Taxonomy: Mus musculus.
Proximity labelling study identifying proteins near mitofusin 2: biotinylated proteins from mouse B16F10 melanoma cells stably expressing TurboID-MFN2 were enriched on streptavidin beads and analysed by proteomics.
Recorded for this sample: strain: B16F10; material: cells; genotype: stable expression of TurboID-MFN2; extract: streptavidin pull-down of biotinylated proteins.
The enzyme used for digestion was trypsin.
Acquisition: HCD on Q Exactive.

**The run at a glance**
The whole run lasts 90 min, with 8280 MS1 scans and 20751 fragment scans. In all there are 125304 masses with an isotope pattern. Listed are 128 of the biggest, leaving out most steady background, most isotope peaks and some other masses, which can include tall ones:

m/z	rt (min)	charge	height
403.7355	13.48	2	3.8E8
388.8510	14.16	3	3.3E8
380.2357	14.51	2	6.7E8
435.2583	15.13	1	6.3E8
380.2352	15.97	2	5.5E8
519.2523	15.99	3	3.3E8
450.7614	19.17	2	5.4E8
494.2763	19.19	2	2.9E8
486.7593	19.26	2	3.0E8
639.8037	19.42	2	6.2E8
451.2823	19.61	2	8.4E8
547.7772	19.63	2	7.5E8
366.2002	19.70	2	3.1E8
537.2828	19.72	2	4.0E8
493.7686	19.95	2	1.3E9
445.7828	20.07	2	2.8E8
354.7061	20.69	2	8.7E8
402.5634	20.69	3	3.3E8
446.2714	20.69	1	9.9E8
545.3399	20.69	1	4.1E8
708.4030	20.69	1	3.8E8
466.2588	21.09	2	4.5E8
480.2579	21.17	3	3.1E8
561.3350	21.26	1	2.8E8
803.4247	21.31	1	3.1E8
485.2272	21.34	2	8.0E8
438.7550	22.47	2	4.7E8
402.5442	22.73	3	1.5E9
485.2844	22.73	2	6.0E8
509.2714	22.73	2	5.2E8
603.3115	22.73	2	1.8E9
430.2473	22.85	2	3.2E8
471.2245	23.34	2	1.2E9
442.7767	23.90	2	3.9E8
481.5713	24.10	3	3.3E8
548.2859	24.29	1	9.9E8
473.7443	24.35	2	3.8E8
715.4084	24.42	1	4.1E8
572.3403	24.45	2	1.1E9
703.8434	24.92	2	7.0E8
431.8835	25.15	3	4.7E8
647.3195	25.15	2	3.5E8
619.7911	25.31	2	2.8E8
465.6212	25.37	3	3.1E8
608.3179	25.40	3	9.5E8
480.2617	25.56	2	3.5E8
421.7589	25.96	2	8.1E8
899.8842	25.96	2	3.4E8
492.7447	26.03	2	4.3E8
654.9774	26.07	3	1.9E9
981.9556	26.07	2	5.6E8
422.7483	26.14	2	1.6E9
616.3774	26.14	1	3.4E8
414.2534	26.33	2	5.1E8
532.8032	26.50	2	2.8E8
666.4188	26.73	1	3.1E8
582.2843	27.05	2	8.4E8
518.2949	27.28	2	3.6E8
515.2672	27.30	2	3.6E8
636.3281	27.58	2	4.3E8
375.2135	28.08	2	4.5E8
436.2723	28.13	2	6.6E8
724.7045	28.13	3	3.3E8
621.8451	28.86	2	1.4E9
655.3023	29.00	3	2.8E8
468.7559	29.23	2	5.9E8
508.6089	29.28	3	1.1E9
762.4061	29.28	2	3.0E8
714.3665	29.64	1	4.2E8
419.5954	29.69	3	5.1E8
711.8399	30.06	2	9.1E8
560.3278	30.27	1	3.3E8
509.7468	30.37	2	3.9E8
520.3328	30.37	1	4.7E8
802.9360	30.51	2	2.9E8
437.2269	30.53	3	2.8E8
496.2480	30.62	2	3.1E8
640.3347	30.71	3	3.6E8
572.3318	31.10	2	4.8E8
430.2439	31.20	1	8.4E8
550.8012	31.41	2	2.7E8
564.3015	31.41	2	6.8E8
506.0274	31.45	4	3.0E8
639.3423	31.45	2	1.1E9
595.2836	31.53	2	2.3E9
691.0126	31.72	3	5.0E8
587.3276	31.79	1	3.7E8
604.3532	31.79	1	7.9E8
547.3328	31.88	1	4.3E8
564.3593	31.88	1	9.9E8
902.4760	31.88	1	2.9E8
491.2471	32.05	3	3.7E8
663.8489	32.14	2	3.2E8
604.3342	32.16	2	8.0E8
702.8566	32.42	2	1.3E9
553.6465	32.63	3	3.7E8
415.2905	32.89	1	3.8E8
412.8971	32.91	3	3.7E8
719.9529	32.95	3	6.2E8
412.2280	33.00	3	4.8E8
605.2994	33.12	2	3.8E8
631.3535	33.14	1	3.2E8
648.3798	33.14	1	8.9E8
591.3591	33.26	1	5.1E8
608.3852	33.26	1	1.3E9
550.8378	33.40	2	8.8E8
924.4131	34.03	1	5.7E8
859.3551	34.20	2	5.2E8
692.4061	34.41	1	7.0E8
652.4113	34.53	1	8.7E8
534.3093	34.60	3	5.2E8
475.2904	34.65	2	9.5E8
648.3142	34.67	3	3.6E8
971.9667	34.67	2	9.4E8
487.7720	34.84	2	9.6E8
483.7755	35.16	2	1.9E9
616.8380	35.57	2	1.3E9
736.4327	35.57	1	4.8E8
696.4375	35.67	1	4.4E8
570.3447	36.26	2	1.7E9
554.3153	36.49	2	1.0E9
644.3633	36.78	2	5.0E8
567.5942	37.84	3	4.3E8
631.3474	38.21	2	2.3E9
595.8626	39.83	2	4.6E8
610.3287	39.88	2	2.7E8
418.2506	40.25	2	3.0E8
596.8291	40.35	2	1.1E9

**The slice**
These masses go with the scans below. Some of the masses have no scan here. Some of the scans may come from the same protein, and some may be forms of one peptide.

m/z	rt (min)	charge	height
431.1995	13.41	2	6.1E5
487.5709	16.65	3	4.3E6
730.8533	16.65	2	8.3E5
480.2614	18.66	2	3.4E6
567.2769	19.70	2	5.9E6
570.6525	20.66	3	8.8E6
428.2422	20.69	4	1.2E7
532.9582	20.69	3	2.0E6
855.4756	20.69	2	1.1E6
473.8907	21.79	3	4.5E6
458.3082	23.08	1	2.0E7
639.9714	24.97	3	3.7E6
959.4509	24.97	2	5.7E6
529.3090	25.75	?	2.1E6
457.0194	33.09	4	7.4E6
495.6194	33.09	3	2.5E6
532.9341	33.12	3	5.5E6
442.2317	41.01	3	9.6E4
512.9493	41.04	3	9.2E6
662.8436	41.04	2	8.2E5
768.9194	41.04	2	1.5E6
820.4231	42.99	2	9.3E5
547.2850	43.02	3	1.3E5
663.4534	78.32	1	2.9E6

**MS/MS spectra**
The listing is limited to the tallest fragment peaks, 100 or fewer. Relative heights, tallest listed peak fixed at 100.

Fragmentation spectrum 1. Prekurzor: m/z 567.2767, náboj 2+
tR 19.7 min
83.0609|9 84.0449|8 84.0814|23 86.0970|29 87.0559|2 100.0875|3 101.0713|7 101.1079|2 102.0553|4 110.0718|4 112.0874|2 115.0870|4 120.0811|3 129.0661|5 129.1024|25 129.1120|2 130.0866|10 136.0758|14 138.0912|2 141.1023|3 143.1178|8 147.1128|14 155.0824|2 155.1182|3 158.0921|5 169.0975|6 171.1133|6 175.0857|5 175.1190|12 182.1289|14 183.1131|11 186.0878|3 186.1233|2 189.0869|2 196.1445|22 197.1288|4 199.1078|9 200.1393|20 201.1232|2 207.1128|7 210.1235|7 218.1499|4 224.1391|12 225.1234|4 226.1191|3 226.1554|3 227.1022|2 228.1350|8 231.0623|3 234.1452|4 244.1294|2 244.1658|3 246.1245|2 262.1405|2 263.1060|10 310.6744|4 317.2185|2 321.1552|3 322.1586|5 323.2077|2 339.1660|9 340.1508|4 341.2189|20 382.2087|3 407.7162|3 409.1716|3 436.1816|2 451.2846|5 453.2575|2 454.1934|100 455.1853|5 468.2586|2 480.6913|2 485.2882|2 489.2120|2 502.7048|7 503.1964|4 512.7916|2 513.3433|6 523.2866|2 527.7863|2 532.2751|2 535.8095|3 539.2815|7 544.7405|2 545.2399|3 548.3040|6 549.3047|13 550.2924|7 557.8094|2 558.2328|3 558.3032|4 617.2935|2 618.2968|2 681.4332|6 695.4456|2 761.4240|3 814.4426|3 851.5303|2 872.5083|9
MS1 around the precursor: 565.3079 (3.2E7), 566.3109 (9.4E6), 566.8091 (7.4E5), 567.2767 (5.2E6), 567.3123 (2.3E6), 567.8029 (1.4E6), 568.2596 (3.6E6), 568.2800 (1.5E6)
Sequence: unknown

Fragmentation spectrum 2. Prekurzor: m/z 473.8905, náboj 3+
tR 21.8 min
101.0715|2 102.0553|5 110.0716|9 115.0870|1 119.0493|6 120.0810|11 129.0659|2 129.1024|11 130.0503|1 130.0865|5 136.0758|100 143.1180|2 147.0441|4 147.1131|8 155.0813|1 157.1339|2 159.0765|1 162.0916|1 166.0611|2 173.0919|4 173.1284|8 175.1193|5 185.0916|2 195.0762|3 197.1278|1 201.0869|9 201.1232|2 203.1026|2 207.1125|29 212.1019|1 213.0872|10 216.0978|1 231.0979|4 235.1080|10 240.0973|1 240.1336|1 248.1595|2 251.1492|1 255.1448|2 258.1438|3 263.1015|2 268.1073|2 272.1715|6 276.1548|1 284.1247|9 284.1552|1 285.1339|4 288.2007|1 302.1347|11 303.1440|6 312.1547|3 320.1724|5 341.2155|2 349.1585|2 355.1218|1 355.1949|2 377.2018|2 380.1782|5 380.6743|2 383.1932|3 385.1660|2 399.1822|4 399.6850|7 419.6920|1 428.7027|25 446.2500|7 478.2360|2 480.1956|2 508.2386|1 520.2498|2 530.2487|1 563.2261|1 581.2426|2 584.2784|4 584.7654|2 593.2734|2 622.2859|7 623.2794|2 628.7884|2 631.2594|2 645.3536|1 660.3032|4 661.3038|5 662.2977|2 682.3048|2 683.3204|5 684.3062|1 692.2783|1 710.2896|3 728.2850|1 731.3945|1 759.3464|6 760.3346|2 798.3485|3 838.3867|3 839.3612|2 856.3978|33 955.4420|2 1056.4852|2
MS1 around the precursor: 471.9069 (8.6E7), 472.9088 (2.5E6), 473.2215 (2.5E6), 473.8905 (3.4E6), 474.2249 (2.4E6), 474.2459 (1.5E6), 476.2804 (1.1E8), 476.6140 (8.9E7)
Sequence: YAETVPHNMTEK (prob. 0.99)
Protein: General transcription factor IIH subunit 1 (Gtf2h1, Q9DBA9)
Assigned peaks: Imm-E at 102.06 | Imm-H at 110.07 | y1-H2O at 129.10 | y1-NH3 at 130.09 | Imm-Y at 136.08 | y1 at 147.11 | int. AE-CO at 173.09 | int. TV-CO at 173.13 | int. VP at 197.13 | int. AE at 201.09 | int. TV at 201.12 | int. ET-CO at 203.10 | a2 at 207.11 | int. ET-H2O at 213.09 | int. ET at 231.10 | b2 at 235.11 | y2-H2O at 258.14 | y2 at 276.15 | int. AET-H2O at 284.12 | int. AET at 302.13 | int. PHN at 349.16 | y3 at 377.20 | y6++ at 380.18 | b7++ at 399.69 | y7-H2O++ at 419.69 | y7++ at 428.70 | y8++ at 478.24 | y4 at 508.24 | y9-NH3++ at 520.25 | y10-H2O++ at 584.28 | y10-NH3++ at 584.77 | y10++ at 593.27 | y5 at 622.29 | int. PHNMTE at 710.29 | y6 at 759.35 | y7-H2O at 838.39 | y7-NH3 at 839.36 | y7 at 856.40

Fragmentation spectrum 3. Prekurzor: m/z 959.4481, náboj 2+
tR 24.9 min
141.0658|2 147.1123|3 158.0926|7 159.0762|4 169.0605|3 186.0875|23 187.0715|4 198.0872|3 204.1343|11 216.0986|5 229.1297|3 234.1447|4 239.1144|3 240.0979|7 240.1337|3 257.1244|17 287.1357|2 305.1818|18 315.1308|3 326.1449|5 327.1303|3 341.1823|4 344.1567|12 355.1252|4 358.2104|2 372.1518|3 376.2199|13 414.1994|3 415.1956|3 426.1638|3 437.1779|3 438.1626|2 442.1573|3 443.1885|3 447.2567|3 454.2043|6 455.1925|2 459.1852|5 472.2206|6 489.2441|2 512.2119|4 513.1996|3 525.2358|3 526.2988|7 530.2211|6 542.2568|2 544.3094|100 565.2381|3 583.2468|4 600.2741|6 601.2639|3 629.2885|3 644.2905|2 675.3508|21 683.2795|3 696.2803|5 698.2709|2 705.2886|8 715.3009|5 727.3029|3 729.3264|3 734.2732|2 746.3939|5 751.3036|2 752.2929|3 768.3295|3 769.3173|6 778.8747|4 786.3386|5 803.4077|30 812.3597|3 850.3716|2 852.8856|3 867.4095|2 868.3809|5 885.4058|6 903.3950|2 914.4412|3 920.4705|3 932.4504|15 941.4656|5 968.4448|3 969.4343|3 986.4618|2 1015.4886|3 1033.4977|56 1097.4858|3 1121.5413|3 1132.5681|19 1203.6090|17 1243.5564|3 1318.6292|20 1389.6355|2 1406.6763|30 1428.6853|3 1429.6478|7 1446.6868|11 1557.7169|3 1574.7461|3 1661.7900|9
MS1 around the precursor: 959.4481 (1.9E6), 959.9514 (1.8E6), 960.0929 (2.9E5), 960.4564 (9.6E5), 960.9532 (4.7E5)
Sequence: NAASQQDAVTEGAMPAATGK (prob. 0.99)
Protein: Myb-binding protein 1A (Mybbp1a, Q7TPV4)
Assigned peaks: int. AS-H2O at 141.07 | y1 at 147.11 | a2 at 158.09 | int. AS at 159.08 | b2-NH3 at 169.06 | b2 at 186.09 | int. DA at 187.07 | int. SQ-H2O at 198.09 | y2 at 204.13 | int. SQ at 216.10 | a3 at 229.13 | b3-H2O at 239.11 | b3-NH3 at 240.10 | int. PAA at 240.13 | b3 at 257.12 | int. ASQ at 287.14 | y3 at 305.18 | int. QDA at 315.13 | b4-H2O at 326.14 | b4-NH3 at 327.13 | int. PAAT at 341.18 | b4 at 344.16 | y4-H2O at 358.21 | int. QQD at 372.15 | y4 at 376.22 | int. QDAV at 414.20 | int. ASQQ at 415.20 | int. QQDA at 443.19 | y5 at 447.26 | b5-H2O at 454.20 | b5-NH3 at 455.19 | int. SQQD at 459.19 | b5 at 472.22 | y6-H2O at 526.30 | y6 at 544.31 | b6-NH3 at 583.25 | b6 at 600.27 | y7 at 675.35 | b7-NH3 at 698.27 | b7 at 715.30 | y8 at 746.39 | b8-H2O at 768.33 | b8-NH3 at 769.32 | y16-H2O++ at 778.87 | b8 at 786.34 | y9 at 803.41 | b9-NH3 at 868.38 | b9 at 885.41 | y10-H2O at 914.44 | y10 at 932.45 | b10-H2O at 968.44 | b10-NH3 at 969.43 | b10 at 986.46 | y11-H2O at 1015.49 | y11 at 1033.50 | b11-H2O at 1097.49 | y12 at 1132.57 | y13 at 1203.61 | b13 at 1243.56 | y14 at 1318.63 | y15-H2O at 1428.69 | y15 at 1446.69 | y16-NH3 at 1557.72 | y16 at 1574.75 | y17 at 1661.79

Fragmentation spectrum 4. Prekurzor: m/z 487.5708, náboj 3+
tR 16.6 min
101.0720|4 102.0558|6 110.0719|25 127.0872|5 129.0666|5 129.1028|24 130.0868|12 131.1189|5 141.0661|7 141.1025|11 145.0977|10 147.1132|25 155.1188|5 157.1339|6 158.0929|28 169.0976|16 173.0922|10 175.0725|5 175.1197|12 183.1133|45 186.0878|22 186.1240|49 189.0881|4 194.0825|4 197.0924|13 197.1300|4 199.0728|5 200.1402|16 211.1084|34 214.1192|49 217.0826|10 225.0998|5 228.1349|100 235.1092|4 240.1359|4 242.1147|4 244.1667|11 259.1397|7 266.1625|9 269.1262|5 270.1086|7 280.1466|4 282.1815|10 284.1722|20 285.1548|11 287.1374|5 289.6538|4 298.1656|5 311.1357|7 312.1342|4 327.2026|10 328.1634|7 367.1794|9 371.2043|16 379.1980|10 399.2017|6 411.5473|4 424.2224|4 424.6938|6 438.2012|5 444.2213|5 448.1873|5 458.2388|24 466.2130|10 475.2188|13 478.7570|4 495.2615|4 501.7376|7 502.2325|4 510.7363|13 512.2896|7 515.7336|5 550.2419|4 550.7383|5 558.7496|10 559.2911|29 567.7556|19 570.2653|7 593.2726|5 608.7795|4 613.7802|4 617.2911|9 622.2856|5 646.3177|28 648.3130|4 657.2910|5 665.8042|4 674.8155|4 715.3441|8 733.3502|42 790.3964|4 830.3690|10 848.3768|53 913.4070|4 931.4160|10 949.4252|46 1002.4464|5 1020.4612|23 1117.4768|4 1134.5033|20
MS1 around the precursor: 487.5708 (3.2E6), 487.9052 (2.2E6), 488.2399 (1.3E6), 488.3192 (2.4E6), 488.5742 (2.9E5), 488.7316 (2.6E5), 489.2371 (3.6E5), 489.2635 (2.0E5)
Sequence: LNVNATDSSTSSHK (prob. 0.99)
Protein: General transcription factor IIH subunit 1 (Gtf2h1, Q9DBA9)
Assigned peaks: Imm-H at 110.07 | y1-H2O at 129.10 | y1-NH3 at 130.09 | int. AT-CO at 145.10 | y1 at 147.11 | int. NA-CO at 158.09 | int. AT at 173.09 | int. SS at 175.07 | int. NA at 186.09 | int. NV-CO at 186.12 | int. ST at 189.09 | int. TD-H2O at 199.07 | a2 at 200.14 | b2-NH3 at 211.11 | int. NV at 214.12 | int. TD at 217.08 | int. SH at 225.10 | b2 at 228.13 | y2-H2O at 266.16 | int. NAT-H2O at 269.13 | y5++ at 280.15 | y2 at 284.17 | int. VNA at 285.15 | int. NAT at 287.14 | int. SSH at 312.13 | b3 at 327.20 | int. NVN at 328.16 | y7++ at 367.18 | y3 at 371.20 | int. NVNA at 399.20 | b4-NH3 at 424.22 | y8++ at 424.69 | y4 at 458.24 | y9-H2O++ at 466.21 | y9++ at 475.22 | b5-NH3 at 495.26 | y10++ at 510.74 | b5 at 512.29 | y11-H2O++ at 558.75 | y5 at 559.29 | y11++ at 567.76 | y12-NH3++ at 608.78 | y12++ at 617.29 | y6 at 646.32 | y13-NH3++ at 665.80 | y7-H2O at 715.34 | y7 at 733.35 | y8-H2O at 830.37 | y8 at 848.38 | y9-H2O at 931.42 | y9 at 949.43 | y10-H2O at 1002.45 | y10 at 1020.46 | y11-NH3 at 1117.48 | y11 at 1134.50

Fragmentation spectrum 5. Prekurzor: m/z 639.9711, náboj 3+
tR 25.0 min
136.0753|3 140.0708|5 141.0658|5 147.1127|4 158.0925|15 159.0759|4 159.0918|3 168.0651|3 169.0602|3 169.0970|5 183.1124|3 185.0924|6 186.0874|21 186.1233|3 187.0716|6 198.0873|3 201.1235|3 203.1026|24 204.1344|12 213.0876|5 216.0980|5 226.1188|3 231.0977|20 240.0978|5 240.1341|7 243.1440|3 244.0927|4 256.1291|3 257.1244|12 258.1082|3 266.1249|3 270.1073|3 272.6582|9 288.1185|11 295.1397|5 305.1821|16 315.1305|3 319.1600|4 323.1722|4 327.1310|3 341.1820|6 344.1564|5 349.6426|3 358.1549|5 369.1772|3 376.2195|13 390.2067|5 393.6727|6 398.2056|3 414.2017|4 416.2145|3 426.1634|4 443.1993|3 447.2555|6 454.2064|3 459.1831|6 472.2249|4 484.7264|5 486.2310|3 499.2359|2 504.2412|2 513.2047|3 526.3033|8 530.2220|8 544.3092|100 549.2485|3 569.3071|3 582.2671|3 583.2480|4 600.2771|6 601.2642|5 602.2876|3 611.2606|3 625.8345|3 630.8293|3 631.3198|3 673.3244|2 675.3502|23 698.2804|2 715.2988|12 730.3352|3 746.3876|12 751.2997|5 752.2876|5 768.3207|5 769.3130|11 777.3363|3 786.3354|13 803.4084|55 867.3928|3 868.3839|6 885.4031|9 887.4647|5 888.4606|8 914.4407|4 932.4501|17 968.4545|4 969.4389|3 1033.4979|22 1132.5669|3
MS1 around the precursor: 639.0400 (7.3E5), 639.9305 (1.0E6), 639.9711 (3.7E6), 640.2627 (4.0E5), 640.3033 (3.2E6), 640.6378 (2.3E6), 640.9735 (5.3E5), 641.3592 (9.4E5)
The same neutral mass as scan 3, at another charge and at about the same time. Recurring here: that scan's y5, y6, y7, y8, y9, y10, y11 and y12.
Sequence: NAASQQDAVTEGAMPAATGK (prob. 0.99)
Protein: Myb-binding protein 1A (Mybbp1a, Q7TPV4)
Assigned peaks: int. AS-H2O at 141.07 | y1 at 147.11 | a2 at 158.09 | int. AS at 159.08 | b2-NH3 at 169.06 | int. PA at 169.10 | int. VT-H2O at 183.11 | b2 at 186.09 | y2-H2O at 186.12 | int. DA at 187.07 | int. SQ-H2O at 198.09 | int. VT at 201.12 | int. TE-CO at 203.10 | y2 at 204.13 | int. TE-H2O at 213.09 | int. SQ at 216.10 | int. TE at 231.10 | b3-NH3 at 240.10 | int. PAA at 240.13 | int. QD at 244.09 | b3 at 257.12 | int. EGA at 258.11 | int. TEG-H2O at 270.11 | y6++ at 272.66 | int. TEG at 288.12 | y3 at 305.18 | int. QDA at 315.13 | b4-NH3 at 327.13 | int. PAAT at 341.18 | b4 at 344.16 | y4 at 376.22 | int. PAATG at 398.21 | int. QDAV at 414.20 | y5 at 447.26 | b5-H2O at 454.21 | int. SQQD at 459.18 | y6-H2O at 526.30 | y6 at 544.31 | b6-H2O at 582.27 | b6-NH3 at 583.25 | b6 at 600.28 | y7 at 675.35 | b7-NH3 at 698.28 | b7 at 715.30 | y8 at 746.39 | b8-H2O at 768.32 | b8-NH3 at 769.31 | b8 at 786.34 | y9 at 803.41 | b9-H2O at 867.39 | b9-NH3 at 868.38 | b9 at 885.40 | y10-H2O at 914.44 | y10 at 932.45 | y11 at 1033.50 | y12 at 1132.57

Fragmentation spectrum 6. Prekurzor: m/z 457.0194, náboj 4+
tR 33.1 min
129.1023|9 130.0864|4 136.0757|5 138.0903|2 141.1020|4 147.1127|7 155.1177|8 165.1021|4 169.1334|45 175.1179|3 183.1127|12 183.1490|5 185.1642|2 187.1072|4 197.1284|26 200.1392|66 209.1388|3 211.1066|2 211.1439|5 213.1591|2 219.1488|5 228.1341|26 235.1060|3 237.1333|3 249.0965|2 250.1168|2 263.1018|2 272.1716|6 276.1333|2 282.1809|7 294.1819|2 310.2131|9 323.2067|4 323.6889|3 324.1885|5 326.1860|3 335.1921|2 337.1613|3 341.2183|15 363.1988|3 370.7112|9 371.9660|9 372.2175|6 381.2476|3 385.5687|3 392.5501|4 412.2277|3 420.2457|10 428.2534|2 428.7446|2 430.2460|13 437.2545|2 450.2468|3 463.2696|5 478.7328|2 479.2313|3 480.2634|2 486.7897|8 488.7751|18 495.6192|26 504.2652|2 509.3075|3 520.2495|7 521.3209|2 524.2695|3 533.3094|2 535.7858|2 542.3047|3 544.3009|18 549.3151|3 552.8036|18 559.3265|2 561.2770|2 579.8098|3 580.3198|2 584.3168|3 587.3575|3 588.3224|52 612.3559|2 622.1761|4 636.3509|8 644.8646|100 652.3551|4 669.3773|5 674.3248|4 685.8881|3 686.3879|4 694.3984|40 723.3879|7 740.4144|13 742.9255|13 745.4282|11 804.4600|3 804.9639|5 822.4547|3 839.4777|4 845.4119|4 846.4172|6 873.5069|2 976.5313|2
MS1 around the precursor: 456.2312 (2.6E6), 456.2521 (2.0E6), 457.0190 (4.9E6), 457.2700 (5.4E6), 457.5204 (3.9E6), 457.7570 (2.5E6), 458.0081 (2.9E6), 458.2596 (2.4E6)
Sequence: NLLPVLAQHVAGPSRPR (prob. 0.99)
Protein: Myb-binding protein 1A (Mybbp1a, Q7TPV4)
Assigned peaks: int. PV-CO at 169.13 | y1 at 175.12 | int. LP-CO at 183.15 | int. VL-CO at 185.16 | int. PV at 197.13 | a2 at 200.14 | int. HV-CO at 209.14 | b2-NH3 at 211.11 | int. LP at 211.14 | int. VL at 213.16 | b2 at 228.13 | int. HV at 237.13 | y2 at 272.17 | int. LPV at 310.21 | b3-H2O at 323.21 | b3-NH3 at 324.19 | y9+++ at 326.19 | y6++ at 335.19 | int. AQH at 337.16 | b3 at 341.22 | y7++ at 370.71 | y14++++ at 371.97 | y14++++ isotope at 372.22 | int. PVLA at 381.25 | y11+++ at 392.55 | y8++ at 420.25 | y12+++ at 430.25 | int. LAQH at 450.25 | y13+++ at 463.27 | y9-NH3++ at 480.26 | y9++ at 488.78 | y14+++ at 495.62 | int. PVLAQ at 509.31 | y15+++ at 533.31 | y10++ at 552.80 | y11-NH3++ at 579.81 | y11++ at 588.32 | y5 at 612.36 | y12-NH3++ at 636.35 | y12++ at 644.86 | y6-NH3 at 652.36 | y6 at 669.38 | y13-NH3++ at 685.89 | y13-NH3++ isotope at 686.39 | y13++ at 694.40 | y7-NH3 at 723.39 | y7 at 740.41 | y14++ at 742.93 | y8-NH3 at 822.45 | y8 at 839.48

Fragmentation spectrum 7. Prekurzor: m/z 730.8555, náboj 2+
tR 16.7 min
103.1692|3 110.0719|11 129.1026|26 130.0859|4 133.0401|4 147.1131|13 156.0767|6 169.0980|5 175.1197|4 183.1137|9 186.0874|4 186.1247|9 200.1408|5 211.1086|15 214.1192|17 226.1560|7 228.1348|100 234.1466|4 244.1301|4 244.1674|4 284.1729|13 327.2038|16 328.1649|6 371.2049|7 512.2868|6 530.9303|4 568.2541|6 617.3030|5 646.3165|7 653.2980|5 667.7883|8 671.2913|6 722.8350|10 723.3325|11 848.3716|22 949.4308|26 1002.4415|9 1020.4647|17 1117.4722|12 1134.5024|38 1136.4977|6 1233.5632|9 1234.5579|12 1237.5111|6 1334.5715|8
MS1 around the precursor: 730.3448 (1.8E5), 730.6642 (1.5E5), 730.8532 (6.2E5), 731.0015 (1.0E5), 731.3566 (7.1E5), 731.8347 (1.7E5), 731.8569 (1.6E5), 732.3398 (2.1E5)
The same neutral mass as scan 4, at another charge and at about the same time. Recurring here: scan 4's y1, y2, y3, y6, y8, y9, y10 and y11.
Sequence: LNVNATDSSTSSHK (prob. 0.99)
Protein: General transcription factor IIH subunit 1 (Gtf2h1, Q9DBA9)
Assigned peaks: Imm-H at 110.07 | y1-H2O at 129.10 | y1-NH3 at 130.09 | y1 at 147.11 | int. NA at 186.09 | int. NV-CO at 186.12 | a2 at 200.14 | b2-NH3 at 211.11 | int. NV at 214.12 | b2 at 228.13 | y2 at 284.17 | b3 at 327.20 | int. NVN at 328.16 | y3 at 371.20 | b5 at 512.29 | y6 at 646.32 | y8 at 848.37 | y9 at 949.43 | y10-H2O at 1002.44 | y10 at 1020.46 | y11-NH3 at 1117.47 | y11 at 1134.50 | y12 at 1233.56 | y12 isotope at 1234.56

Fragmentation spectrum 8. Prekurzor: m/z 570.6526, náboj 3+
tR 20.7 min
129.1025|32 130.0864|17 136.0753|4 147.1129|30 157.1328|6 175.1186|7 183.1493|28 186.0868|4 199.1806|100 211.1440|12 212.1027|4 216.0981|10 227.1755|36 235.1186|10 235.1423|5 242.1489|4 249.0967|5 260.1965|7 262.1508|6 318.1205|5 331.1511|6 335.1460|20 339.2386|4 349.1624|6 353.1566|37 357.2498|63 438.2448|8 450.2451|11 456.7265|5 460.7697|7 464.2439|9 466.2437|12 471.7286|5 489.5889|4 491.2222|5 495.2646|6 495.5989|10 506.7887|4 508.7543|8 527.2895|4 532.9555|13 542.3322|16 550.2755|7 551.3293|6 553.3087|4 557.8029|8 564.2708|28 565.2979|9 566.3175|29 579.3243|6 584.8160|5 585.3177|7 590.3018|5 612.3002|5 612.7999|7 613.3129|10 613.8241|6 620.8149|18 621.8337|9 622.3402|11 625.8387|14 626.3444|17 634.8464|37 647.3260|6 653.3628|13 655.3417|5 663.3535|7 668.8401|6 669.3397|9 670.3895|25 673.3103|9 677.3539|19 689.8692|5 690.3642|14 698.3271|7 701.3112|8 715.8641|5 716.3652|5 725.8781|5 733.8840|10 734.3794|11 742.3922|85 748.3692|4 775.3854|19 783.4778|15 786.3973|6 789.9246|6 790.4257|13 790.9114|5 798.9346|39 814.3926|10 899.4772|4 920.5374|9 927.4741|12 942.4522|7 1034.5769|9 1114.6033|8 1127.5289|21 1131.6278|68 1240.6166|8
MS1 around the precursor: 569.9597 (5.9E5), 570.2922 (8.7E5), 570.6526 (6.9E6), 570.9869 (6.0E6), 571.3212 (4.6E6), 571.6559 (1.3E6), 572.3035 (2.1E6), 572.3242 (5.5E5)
Sequence: ILSQHPNHLQGQPIK (prob. 0.99)
Protein: Myb-binding protein 1A (Mybbp1a, Q7TPV4)
Assigned peaks: y1-H2O at 129.10 | y1-NH3 at 130.09 | y1 at 147.11 | int. PI-CO at 183.15 | int. QG at 186.09 | a2 at 199.18 | int. PI at 211.14 | int. PN at 212.10 | int. SQ at 216.10 | b2 at 227.18 | int. HP at 235.12 | int. LQ at 242.15 | y2 at 260.20 | int. SQH-H2O at 335.15 | y3-H2O at 339.24 | int. HPN at 349.16 | int. SQH at 353.16 | y3 at 357.25 | y8++ at 460.77 | b8++ at 464.24 | int. LSQH at 466.24 | y13+++ at 495.26 | y13+++ isotope at 495.60 | y14+++ at 532.96 | y5 at 542.33 | a5 at 551.33 | y10-NH3++ at 557.80 | y10++ at 566.32 | b5 at 579.32 | b10++ at 584.82 | b10++ isotope at 585.32 | int. PNHLQ at 590.30 | y11++ at 634.85 | int. PNHLQG at 647.33 | y6-NH3 at 653.36 | b12-NH3++ at 668.84 | b12-NH3++ isotope at 669.34 | y6 at 670.39 | b12++ at 677.35 | y12-NH3++ at 690.36 | b13++ at 725.88 | y13-NH3++ at 733.88 | y13-NH3++ isotope at 734.38 | y13++ at 742.39 | y7 at 783.48 | y14-H2O++ at 789.92 | b7 at 790.43 | y14++ at 798.93 | y8 at 920.54 | b8 at 927.47 | y9 at 1034.58 | y10-NH3 at 1114.60 | y10 at 1131.63

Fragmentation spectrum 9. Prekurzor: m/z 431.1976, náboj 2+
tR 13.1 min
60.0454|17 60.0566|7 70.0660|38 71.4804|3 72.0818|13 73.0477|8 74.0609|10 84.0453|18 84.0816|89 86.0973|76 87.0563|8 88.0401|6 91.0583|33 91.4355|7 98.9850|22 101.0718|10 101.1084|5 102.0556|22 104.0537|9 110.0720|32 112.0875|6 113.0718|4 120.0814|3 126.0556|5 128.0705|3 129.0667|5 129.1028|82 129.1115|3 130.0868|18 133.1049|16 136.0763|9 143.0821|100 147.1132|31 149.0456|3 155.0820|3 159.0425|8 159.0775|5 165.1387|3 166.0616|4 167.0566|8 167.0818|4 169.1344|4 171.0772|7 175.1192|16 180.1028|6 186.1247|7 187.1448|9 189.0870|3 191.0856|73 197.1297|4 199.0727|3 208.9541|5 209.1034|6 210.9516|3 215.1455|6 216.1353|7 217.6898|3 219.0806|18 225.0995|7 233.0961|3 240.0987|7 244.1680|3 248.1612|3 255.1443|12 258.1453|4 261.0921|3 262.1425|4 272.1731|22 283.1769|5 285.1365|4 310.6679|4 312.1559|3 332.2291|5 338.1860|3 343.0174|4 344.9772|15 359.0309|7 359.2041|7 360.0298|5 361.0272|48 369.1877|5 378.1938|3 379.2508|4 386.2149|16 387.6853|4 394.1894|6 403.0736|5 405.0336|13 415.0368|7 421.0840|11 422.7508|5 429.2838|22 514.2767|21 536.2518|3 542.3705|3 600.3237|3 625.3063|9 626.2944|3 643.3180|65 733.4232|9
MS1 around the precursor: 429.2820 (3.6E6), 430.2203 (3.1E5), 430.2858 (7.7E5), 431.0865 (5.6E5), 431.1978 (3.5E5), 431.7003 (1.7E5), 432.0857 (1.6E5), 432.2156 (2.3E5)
Sequence: SMEQNPR (prob. 0.99)
Protein: Myb-binding protein 1A (Mybbp1a, Q7TPV4)
Assigned peaks: a1 at 60.05 | Imm-P at 70.07 | Imm-E-H2O at 84.05 | Imm-N at 87.06 | Imm-Q at 101.07 | Imm-E at 102.06 | Imm-M at 104.05 | Imm-R-NH3 at 112.09 | y1 at 175.12 | a2 at 191.09 | b2 at 219.08 | y2-NH3 at 255.14 | y2 at 272.17 | y3-NH3 at 369.19 | y3 at 386.21 | y6++ at 387.69 | y4 at 514.28 | y5-H2O at 625.31 | y5-NH3 at 626.29 | y5 at 643.32

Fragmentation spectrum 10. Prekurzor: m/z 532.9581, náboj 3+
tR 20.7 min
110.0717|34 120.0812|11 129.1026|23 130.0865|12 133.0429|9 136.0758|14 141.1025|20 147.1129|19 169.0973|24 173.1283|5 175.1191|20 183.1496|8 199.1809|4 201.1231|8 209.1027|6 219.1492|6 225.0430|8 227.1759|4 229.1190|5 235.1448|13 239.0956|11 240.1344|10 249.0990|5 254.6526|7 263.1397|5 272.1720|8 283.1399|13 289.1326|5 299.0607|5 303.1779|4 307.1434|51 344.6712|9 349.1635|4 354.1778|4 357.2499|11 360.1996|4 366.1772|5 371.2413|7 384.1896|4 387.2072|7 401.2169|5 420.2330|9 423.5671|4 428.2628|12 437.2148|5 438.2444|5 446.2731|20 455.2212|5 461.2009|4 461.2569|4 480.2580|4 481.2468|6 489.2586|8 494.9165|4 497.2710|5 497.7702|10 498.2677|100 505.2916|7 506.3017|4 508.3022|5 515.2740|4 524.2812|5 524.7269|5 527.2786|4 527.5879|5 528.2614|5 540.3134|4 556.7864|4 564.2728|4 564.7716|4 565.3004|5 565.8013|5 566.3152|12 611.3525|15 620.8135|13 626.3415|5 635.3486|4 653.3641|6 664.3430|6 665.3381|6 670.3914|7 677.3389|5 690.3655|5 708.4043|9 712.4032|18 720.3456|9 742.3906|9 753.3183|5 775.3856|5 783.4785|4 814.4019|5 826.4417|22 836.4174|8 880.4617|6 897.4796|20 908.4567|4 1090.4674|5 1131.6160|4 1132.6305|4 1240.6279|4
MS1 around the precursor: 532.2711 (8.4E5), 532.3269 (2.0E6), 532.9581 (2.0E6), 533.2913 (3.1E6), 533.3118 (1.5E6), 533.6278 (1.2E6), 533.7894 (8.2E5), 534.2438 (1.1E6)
Relative to scan 8, this peptide measures about 113.08 Da lighter. The two peak together, so the shorter may have broken off the longer in the ion source. The peaks in common include scan 8's y1, y3, y6, y7, y10, y10++ and y13++. Shifted by that mass, divided by the ion's charge: scan 8's b7 to 677.34 (b6 here), b8 to 814.40 (b7 here), b12++ to 620.81 (b11++ here).
Sequence: LSQHPNHLQGQPIK (prob. 0.99)
Protein: Myb-binding protein 1A (Mybbp1a, Q7TPV4)
Assigned peaks: Imm-H at 110.07 | y1-H2O at 129.10 | y1-NH3 at 130.09 | y1 at 147.11 | a2 at 173.13 | b2 at 201.12 | y3 at 357.25 | y11+++ at 423.57 | precursor-NH3+++ at 527.28 | b10++ at 556.79 | y10++ at 566.32 | b11++ at 620.81 | y11-NH3++ at 626.34 | y6-NH3 at 653.36 | y6 at 670.39 | b6 at 677.34 | y12-NH3++ at 690.37 | y13++ at 742.39 | y7 at 783.48 | b7 at 814.40 | y10 at 1131.62 | b11 at 1240.63

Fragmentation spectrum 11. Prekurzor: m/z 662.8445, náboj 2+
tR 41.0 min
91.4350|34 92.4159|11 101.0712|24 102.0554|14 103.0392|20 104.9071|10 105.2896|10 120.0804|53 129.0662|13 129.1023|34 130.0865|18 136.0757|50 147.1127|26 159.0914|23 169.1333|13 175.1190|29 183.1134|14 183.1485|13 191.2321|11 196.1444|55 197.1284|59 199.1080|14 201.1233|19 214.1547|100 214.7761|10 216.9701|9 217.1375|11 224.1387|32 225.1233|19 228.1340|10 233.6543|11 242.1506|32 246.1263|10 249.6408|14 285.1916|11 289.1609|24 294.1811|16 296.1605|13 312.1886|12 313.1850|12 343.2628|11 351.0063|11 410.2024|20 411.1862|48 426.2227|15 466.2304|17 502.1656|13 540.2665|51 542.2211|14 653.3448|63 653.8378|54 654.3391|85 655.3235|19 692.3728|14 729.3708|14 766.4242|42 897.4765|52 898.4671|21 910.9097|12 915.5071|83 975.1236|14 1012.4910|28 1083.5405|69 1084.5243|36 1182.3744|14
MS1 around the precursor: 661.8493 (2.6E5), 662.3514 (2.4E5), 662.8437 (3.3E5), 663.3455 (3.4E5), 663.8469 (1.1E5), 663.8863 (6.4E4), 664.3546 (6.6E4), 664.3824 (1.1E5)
Sequence: QLADMLLNHNR (prob. 0.99)
Protein: Myb-binding protein 1A (Mybbp1a, Q7TPV4)
Assigned peaks: a1 at 101.07 | y1 at 175.12 | a2 at 214.15 | b2-H2O at 224.14 | b2-NH3 at 225.12 | int. LN at 228.13 | b2 at 242.15 | a3 at 285.19 | y2 at 289.16 | b3-NH3 at 296.16 | b3 at 313.19 | b4-H2O at 410.20 | b4-NH3 at 411.19 | y3 at 426.22 | y4 at 540.27 | b5-NH3 at 542.22 | y5 at 653.34 | precursor-H2O++ at 653.84 | precursor-NH3++ at 654.34 | b6-NH3 at 655.32 | y6 at 766.42 | y7 at 897.48 | y8 at 1012.49 | y9 at 1083.54

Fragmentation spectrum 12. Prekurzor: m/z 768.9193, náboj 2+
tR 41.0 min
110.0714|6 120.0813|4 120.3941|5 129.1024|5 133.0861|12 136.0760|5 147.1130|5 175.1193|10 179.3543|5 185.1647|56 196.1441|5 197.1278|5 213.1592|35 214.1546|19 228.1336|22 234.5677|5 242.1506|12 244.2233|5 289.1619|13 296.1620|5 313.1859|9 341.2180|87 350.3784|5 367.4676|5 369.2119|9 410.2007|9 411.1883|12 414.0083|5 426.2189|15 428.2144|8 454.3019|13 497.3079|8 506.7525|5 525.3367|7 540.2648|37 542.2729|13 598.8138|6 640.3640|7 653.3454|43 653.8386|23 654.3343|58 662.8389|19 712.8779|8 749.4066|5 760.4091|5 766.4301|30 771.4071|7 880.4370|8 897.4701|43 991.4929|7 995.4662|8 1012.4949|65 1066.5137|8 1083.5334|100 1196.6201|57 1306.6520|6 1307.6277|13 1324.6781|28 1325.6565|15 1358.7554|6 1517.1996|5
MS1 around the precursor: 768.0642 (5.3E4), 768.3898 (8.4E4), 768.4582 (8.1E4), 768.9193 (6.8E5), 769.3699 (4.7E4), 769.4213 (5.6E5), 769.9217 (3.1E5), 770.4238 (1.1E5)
Against scan 11, this peptide measures about 212.15 Da heavier. The two peak together, so the shorter may have broken off the longer in the ion source. The peaks in common include that scan's y2, y3, y4, y5, y6, y7, y8 and y9. Shifted by that mass: scan 11's b2 to 454.30 (b4 here), b3 to 525.34 (b5 here).
Sequence: LVQLADMLLNHNR (prob. 0.99)
Protein: Myb-binding protein 1A (Mybbp1a, Q7TPV4)
Assigned peaks: Imm-H at 110.07 | y1 at 175.12 | a2 at 185.16 | b2 at 213.16 | int. QL-CO at 214.15 | int. VQ at 228.13 | int. QL at 242.15 | y2 at 289.16 | int. QLA at 313.19 | b3 at 341.22 | y3 at 426.22 | int. QLAD at 428.21 | b4 at 454.30 | y8++ at 506.75 | b5 at 525.34 | y4 at 540.26 | y9++ at 542.27 | y10++ at 598.81 | b6 at 640.36 | y5 at 653.35 | y11-H2O++ at 653.84 | y11-NH3++ at 654.33 | y11++ at 662.84 | y6-NH3 at 749.41 | precursor-NH3++ at 760.41 | y6 at 766.43 | b7 at 771.41 | y7-NH3 at 880.44 | y7 at 897.47 | y8-NH3 at 995.47 | y8 at 1012.49 | y9-NH3 at 1066.51 | y9 at 1083.53 | y10 at 1196.62 | y11-H2O at 1306.65 | y11 at 1324.68

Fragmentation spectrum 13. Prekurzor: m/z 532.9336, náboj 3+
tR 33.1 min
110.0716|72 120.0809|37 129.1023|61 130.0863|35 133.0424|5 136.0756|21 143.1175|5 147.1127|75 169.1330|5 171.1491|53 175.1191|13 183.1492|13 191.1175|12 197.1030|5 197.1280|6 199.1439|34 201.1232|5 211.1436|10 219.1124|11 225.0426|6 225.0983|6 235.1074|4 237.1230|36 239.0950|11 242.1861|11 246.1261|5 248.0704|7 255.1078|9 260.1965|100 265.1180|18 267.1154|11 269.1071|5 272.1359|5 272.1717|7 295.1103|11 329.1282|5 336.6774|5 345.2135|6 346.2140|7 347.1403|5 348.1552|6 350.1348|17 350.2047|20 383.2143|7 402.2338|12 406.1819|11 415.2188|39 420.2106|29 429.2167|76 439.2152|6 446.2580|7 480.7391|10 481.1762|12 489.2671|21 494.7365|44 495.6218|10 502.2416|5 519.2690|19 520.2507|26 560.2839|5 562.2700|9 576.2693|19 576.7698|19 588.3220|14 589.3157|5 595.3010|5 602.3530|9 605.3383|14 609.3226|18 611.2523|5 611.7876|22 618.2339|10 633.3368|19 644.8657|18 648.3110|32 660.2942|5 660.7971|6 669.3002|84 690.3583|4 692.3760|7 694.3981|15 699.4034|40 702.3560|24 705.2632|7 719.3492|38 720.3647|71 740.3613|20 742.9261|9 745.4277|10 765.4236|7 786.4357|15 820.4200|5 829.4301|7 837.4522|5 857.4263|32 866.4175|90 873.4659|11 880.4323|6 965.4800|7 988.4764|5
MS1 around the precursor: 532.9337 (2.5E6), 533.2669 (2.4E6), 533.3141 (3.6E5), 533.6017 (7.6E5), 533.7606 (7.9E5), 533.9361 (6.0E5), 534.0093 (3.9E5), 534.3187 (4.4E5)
Sequence: DRFTISHMYADIK (prob. 0.99)
Protein: General transcription factor IIH subunit 1 (Gtf2h1, Q9DBA9)
Assigned peaks: Imm-H at 110.07 | Imm-F at 120.08 | y1-H2O at 129.10 | y1-NH3 at 130.09 | Imm-Y at 136.08 | y1 at 147.11 | int. SH-CO at 197.10 | int. IS at 201.12 | int. SH at 225.10 | int. YA at 235.11 | y2-H2O at 242.19 | b2-NH3 at 255.11 | y2 at 260.20 | int. MY-CO at 267.12 | int. HM at 269.11 | b2 at 272.14 | int. MY at 295.11 | int. YAD at 350.13 | b7-H2O++ at 420.21 | b7++ at 429.22 | y7++ at 439.22 | y4 at 446.26 | int. MYAD at 481.18 | b8++ at 494.74 | b4-H2O at 502.24 | b4 at 520.25 | b9++ at 576.27 | b9++ isotope at 576.77 | a5 at 605.34 | y5 at 609.32 | b10++ at 611.79 | b5 at 633.34 | b11-H2O++ at 660.29 | b11-H2O++ isotope at 660.80 | b11++ at 669.30 | a6 at 692.38 | b6-H2O at 702.36 | b6 at 720.36 | y6 at 740.36 | a7 at 829.43 | b7 at 857.43
Looks chimeric with: VVFAELAC[+57.0215]R, 2+, precursor 532.78. Ions: y1 at 175.12 | b2 at 199.14 | b3 at 346.21 | y4 at 519.27 | y5 at 648.31 | y6 at 719.35 | y7 at 866.42 | y8 at 965.48

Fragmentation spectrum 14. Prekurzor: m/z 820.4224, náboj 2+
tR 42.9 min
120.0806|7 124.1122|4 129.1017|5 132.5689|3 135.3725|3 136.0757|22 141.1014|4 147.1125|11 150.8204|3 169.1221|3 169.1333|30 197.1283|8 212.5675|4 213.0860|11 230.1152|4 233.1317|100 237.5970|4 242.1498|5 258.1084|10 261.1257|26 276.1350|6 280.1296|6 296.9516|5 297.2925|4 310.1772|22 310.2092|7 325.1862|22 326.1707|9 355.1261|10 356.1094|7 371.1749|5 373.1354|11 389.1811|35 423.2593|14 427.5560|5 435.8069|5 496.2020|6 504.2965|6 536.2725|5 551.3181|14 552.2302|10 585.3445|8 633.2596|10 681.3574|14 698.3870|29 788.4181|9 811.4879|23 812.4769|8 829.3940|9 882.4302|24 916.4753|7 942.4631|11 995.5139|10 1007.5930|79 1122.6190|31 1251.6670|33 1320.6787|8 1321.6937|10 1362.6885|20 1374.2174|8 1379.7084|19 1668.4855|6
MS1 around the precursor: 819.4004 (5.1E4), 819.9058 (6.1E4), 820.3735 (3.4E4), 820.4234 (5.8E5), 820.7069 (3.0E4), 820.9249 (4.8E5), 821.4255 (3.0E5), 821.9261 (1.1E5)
Sequence: M[+15.9949]LQEDPVLFQLYK (prob. 0.99)
Protein: General transcription factor IIH subunit 1 (Gtf2h1, Q9DBA9)
Assigned peaks: Imm-F at 120.08 | y1-H2O at 129.10 | Imm-Y at 136.08 | y1 at 147.11 | b2-CH4SO at 197.13 | int. DP at 213.09 | int. QE-CO at 230.12 | a2 at 233.13 | int. LQ at 242.15 | int. QE at 258.11 | b2 at 261.13 | int. FQ at 276.14 | y2 at 310.18 | b3-CH4SO at 325.19 | int. QED-H2O at 355.13 | b3-H2O at 371.17 | int. QED at 373.14 | b3 at 389.18 | y3 at 423.26 | y8++ at 504.30 | y4 at 551.32 | b5 at 633.26 | y5-NH3 at 681.36 | y5 at 698.39 | b8 at 942.46 | y8 at 1007.59 | y9 at 1122.62 | y10 at 1251.67 | y11-NH3 at 1362.69 | y11 at 1379.71

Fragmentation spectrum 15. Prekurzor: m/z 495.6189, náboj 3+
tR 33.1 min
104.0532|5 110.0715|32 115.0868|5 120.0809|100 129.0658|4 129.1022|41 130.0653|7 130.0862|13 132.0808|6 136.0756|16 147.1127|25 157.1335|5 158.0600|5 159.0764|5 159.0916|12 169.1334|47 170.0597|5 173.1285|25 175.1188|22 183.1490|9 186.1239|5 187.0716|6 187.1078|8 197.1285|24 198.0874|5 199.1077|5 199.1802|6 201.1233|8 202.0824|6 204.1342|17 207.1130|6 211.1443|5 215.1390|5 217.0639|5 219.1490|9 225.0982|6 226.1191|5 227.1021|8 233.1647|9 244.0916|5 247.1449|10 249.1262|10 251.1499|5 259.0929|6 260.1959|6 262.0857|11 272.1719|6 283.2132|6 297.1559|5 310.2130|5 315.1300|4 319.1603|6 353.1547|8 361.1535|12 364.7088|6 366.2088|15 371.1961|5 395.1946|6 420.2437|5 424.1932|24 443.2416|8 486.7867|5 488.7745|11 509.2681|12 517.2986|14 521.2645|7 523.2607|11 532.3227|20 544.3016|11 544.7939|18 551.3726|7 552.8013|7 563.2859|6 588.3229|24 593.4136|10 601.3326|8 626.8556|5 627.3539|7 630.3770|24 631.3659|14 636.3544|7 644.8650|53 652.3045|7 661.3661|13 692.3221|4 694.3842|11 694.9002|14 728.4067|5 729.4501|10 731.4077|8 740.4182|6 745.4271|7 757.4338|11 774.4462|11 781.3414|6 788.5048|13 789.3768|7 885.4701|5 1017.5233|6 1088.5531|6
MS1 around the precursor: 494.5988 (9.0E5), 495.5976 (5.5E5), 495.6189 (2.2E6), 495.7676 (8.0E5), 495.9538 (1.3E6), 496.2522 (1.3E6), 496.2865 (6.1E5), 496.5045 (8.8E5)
Compared with scan 6, the neutral mass is about 340.21 Da lighter. The two peak together, so the shorter may have broken off the longer in the ion source. The peaks in common include that scan's y1, y2, y7, y8++, y9++, y10++, y11++ and y12++.
Sequence: PVLAQHVAGPSRPR (prob. 0.99)
Protein: Myb-binding protein 1A (Mybbp1a, Q7TPV4)
Assigned peaks: Imm-H at 110.07 | a2 at 169.13 | y1 at 175.12 | b2 at 197.13 | int. AGP at 226.12 | y2 at 272.17 | b3 at 310.21 | b7-NH3++ at 364.71 | y8++ at 420.24 | y9++ at 488.77 | y10++ at 552.80 | y11++ at 588.32 | y12-NH3++ at 636.35 | y12++ at 644.87 | b7-NH3 at 728.41 | y7 at 740.42

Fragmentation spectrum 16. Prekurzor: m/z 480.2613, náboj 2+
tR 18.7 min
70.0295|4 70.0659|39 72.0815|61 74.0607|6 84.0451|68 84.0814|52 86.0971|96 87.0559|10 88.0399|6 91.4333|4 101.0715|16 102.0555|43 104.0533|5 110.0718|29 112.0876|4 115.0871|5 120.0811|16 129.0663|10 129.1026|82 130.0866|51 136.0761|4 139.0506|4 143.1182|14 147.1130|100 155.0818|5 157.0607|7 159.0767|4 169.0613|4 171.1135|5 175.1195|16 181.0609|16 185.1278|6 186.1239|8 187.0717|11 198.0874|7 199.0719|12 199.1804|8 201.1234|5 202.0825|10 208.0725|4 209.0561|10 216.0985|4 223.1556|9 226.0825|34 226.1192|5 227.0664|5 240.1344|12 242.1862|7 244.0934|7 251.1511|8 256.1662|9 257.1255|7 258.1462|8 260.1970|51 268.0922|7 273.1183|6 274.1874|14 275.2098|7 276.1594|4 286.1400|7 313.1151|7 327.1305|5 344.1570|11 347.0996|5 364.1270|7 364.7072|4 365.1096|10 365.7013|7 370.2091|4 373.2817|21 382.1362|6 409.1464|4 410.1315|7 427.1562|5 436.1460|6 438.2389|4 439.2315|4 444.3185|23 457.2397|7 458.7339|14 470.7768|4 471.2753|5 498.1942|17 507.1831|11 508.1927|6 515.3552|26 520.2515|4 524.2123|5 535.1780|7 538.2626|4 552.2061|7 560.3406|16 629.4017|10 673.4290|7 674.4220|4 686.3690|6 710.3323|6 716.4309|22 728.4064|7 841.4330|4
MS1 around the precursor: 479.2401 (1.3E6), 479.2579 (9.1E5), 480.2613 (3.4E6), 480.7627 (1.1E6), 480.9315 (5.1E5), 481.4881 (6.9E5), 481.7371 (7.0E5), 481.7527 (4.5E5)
Sequence: ENSNAAIIK (prob. 0.99)
Protein: General transcription factor IIH subunit 1 (Gtf2h1, Q9DBA9)
Assigned peaks: Imm-E-H2O at 84.05 | Imm-K-NH3 at 84.08 | Imm-L/I at 86.10 | Imm-N at 87.06 | a1 at 102.06 | y1-H2O at 129.10 | y1-NH3 at 130.09 | y1 at 147.11 | a2 at 216.10 | b2-H2O at 226.08 | b2-NH3 at 227.07 | y2-H2O at 242.19 | b2 at 244.09 | int. AAI at 256.17 | int. NAA at 257.13 | y2 at 260.20 | int. SNA at 273.12 | b3-H2O at 313.12 | int. SNAA at 344.16 | int. NAAI at 370.21 | y3 at 373.28 | b4-H2O at 427.16 | y4 at 444.32 | b5-H2O at 498.19 | y5 at 515.36 | y6 at 629.40 | y7 at 716.43

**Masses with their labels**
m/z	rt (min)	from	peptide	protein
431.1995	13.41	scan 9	SMEQNPR	Mybbp1a
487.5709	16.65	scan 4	LNVNATDSSTSSHK	Gtf2h1
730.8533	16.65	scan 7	LNVNATDSSTSSHK	Gtf2h1
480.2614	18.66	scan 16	ENSNAAIIK	Gtf2h1
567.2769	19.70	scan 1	no label	-
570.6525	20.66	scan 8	ILSQHPNHLQGQPIK	Mybbp1a
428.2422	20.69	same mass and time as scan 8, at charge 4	ILSQHPNHLQGQPIK	Mybbp1a
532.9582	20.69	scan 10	LSQHPNHLQGQPIK	Mybbp1a
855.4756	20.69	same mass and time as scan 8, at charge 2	ILSQHPNHLQGQPIK	Mybbp1a
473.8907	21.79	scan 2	YAETVPHNMTEK	Gtf2h1
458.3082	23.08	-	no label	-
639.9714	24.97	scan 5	NAASQQDAVTEGAMPAATGK	Mybbp1a
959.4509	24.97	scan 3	NAASQQDAVTEGAMPAATGK	Mybbp1a
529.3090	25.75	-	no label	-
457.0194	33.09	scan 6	NLLPVLAQHVAGPSRPR	Mybbp1a
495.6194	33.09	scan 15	PVLAQHVAGPSRPR	Mybbp1a
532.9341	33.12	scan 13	DRFTISHMYADIK	Gtf2h1
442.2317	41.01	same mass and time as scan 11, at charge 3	QLADMLLNHNR	Mybbp1a
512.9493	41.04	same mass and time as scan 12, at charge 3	LVQLADMLLNHNR	Mybbp1a
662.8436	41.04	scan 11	QLADMLLNHNR	Mybbp1a
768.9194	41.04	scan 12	LVQLADMLLNHNR	Mybbp1a
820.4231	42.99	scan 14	M[+15.9949]LQEDPVLFQLYK	Gtf2h1
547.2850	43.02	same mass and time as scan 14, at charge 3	M[+15.9949]LQEDPVLFQLYK	Gtf2h1
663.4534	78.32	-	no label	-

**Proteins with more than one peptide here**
- Scans 2, 4, 7, 13, 14 and 16: 5 peptides of General transcription factor IIH subunit 1 (Gtf2h1, Q9DBA9). These scans cover residues 39-51, 117-129, 147-160, 206-217 and 296-304 of its 547 residues.
- Scans 3, 5, 6, 8, 9, 10, 11, 12 and 15: 8 peptides of Myb-binding protein 1A (Mybbp1a, Q7TPV4). These scans cover residues 163-177, 543-555, 625-631, 1006-1022 and 1195-1214 of its 1344 residues.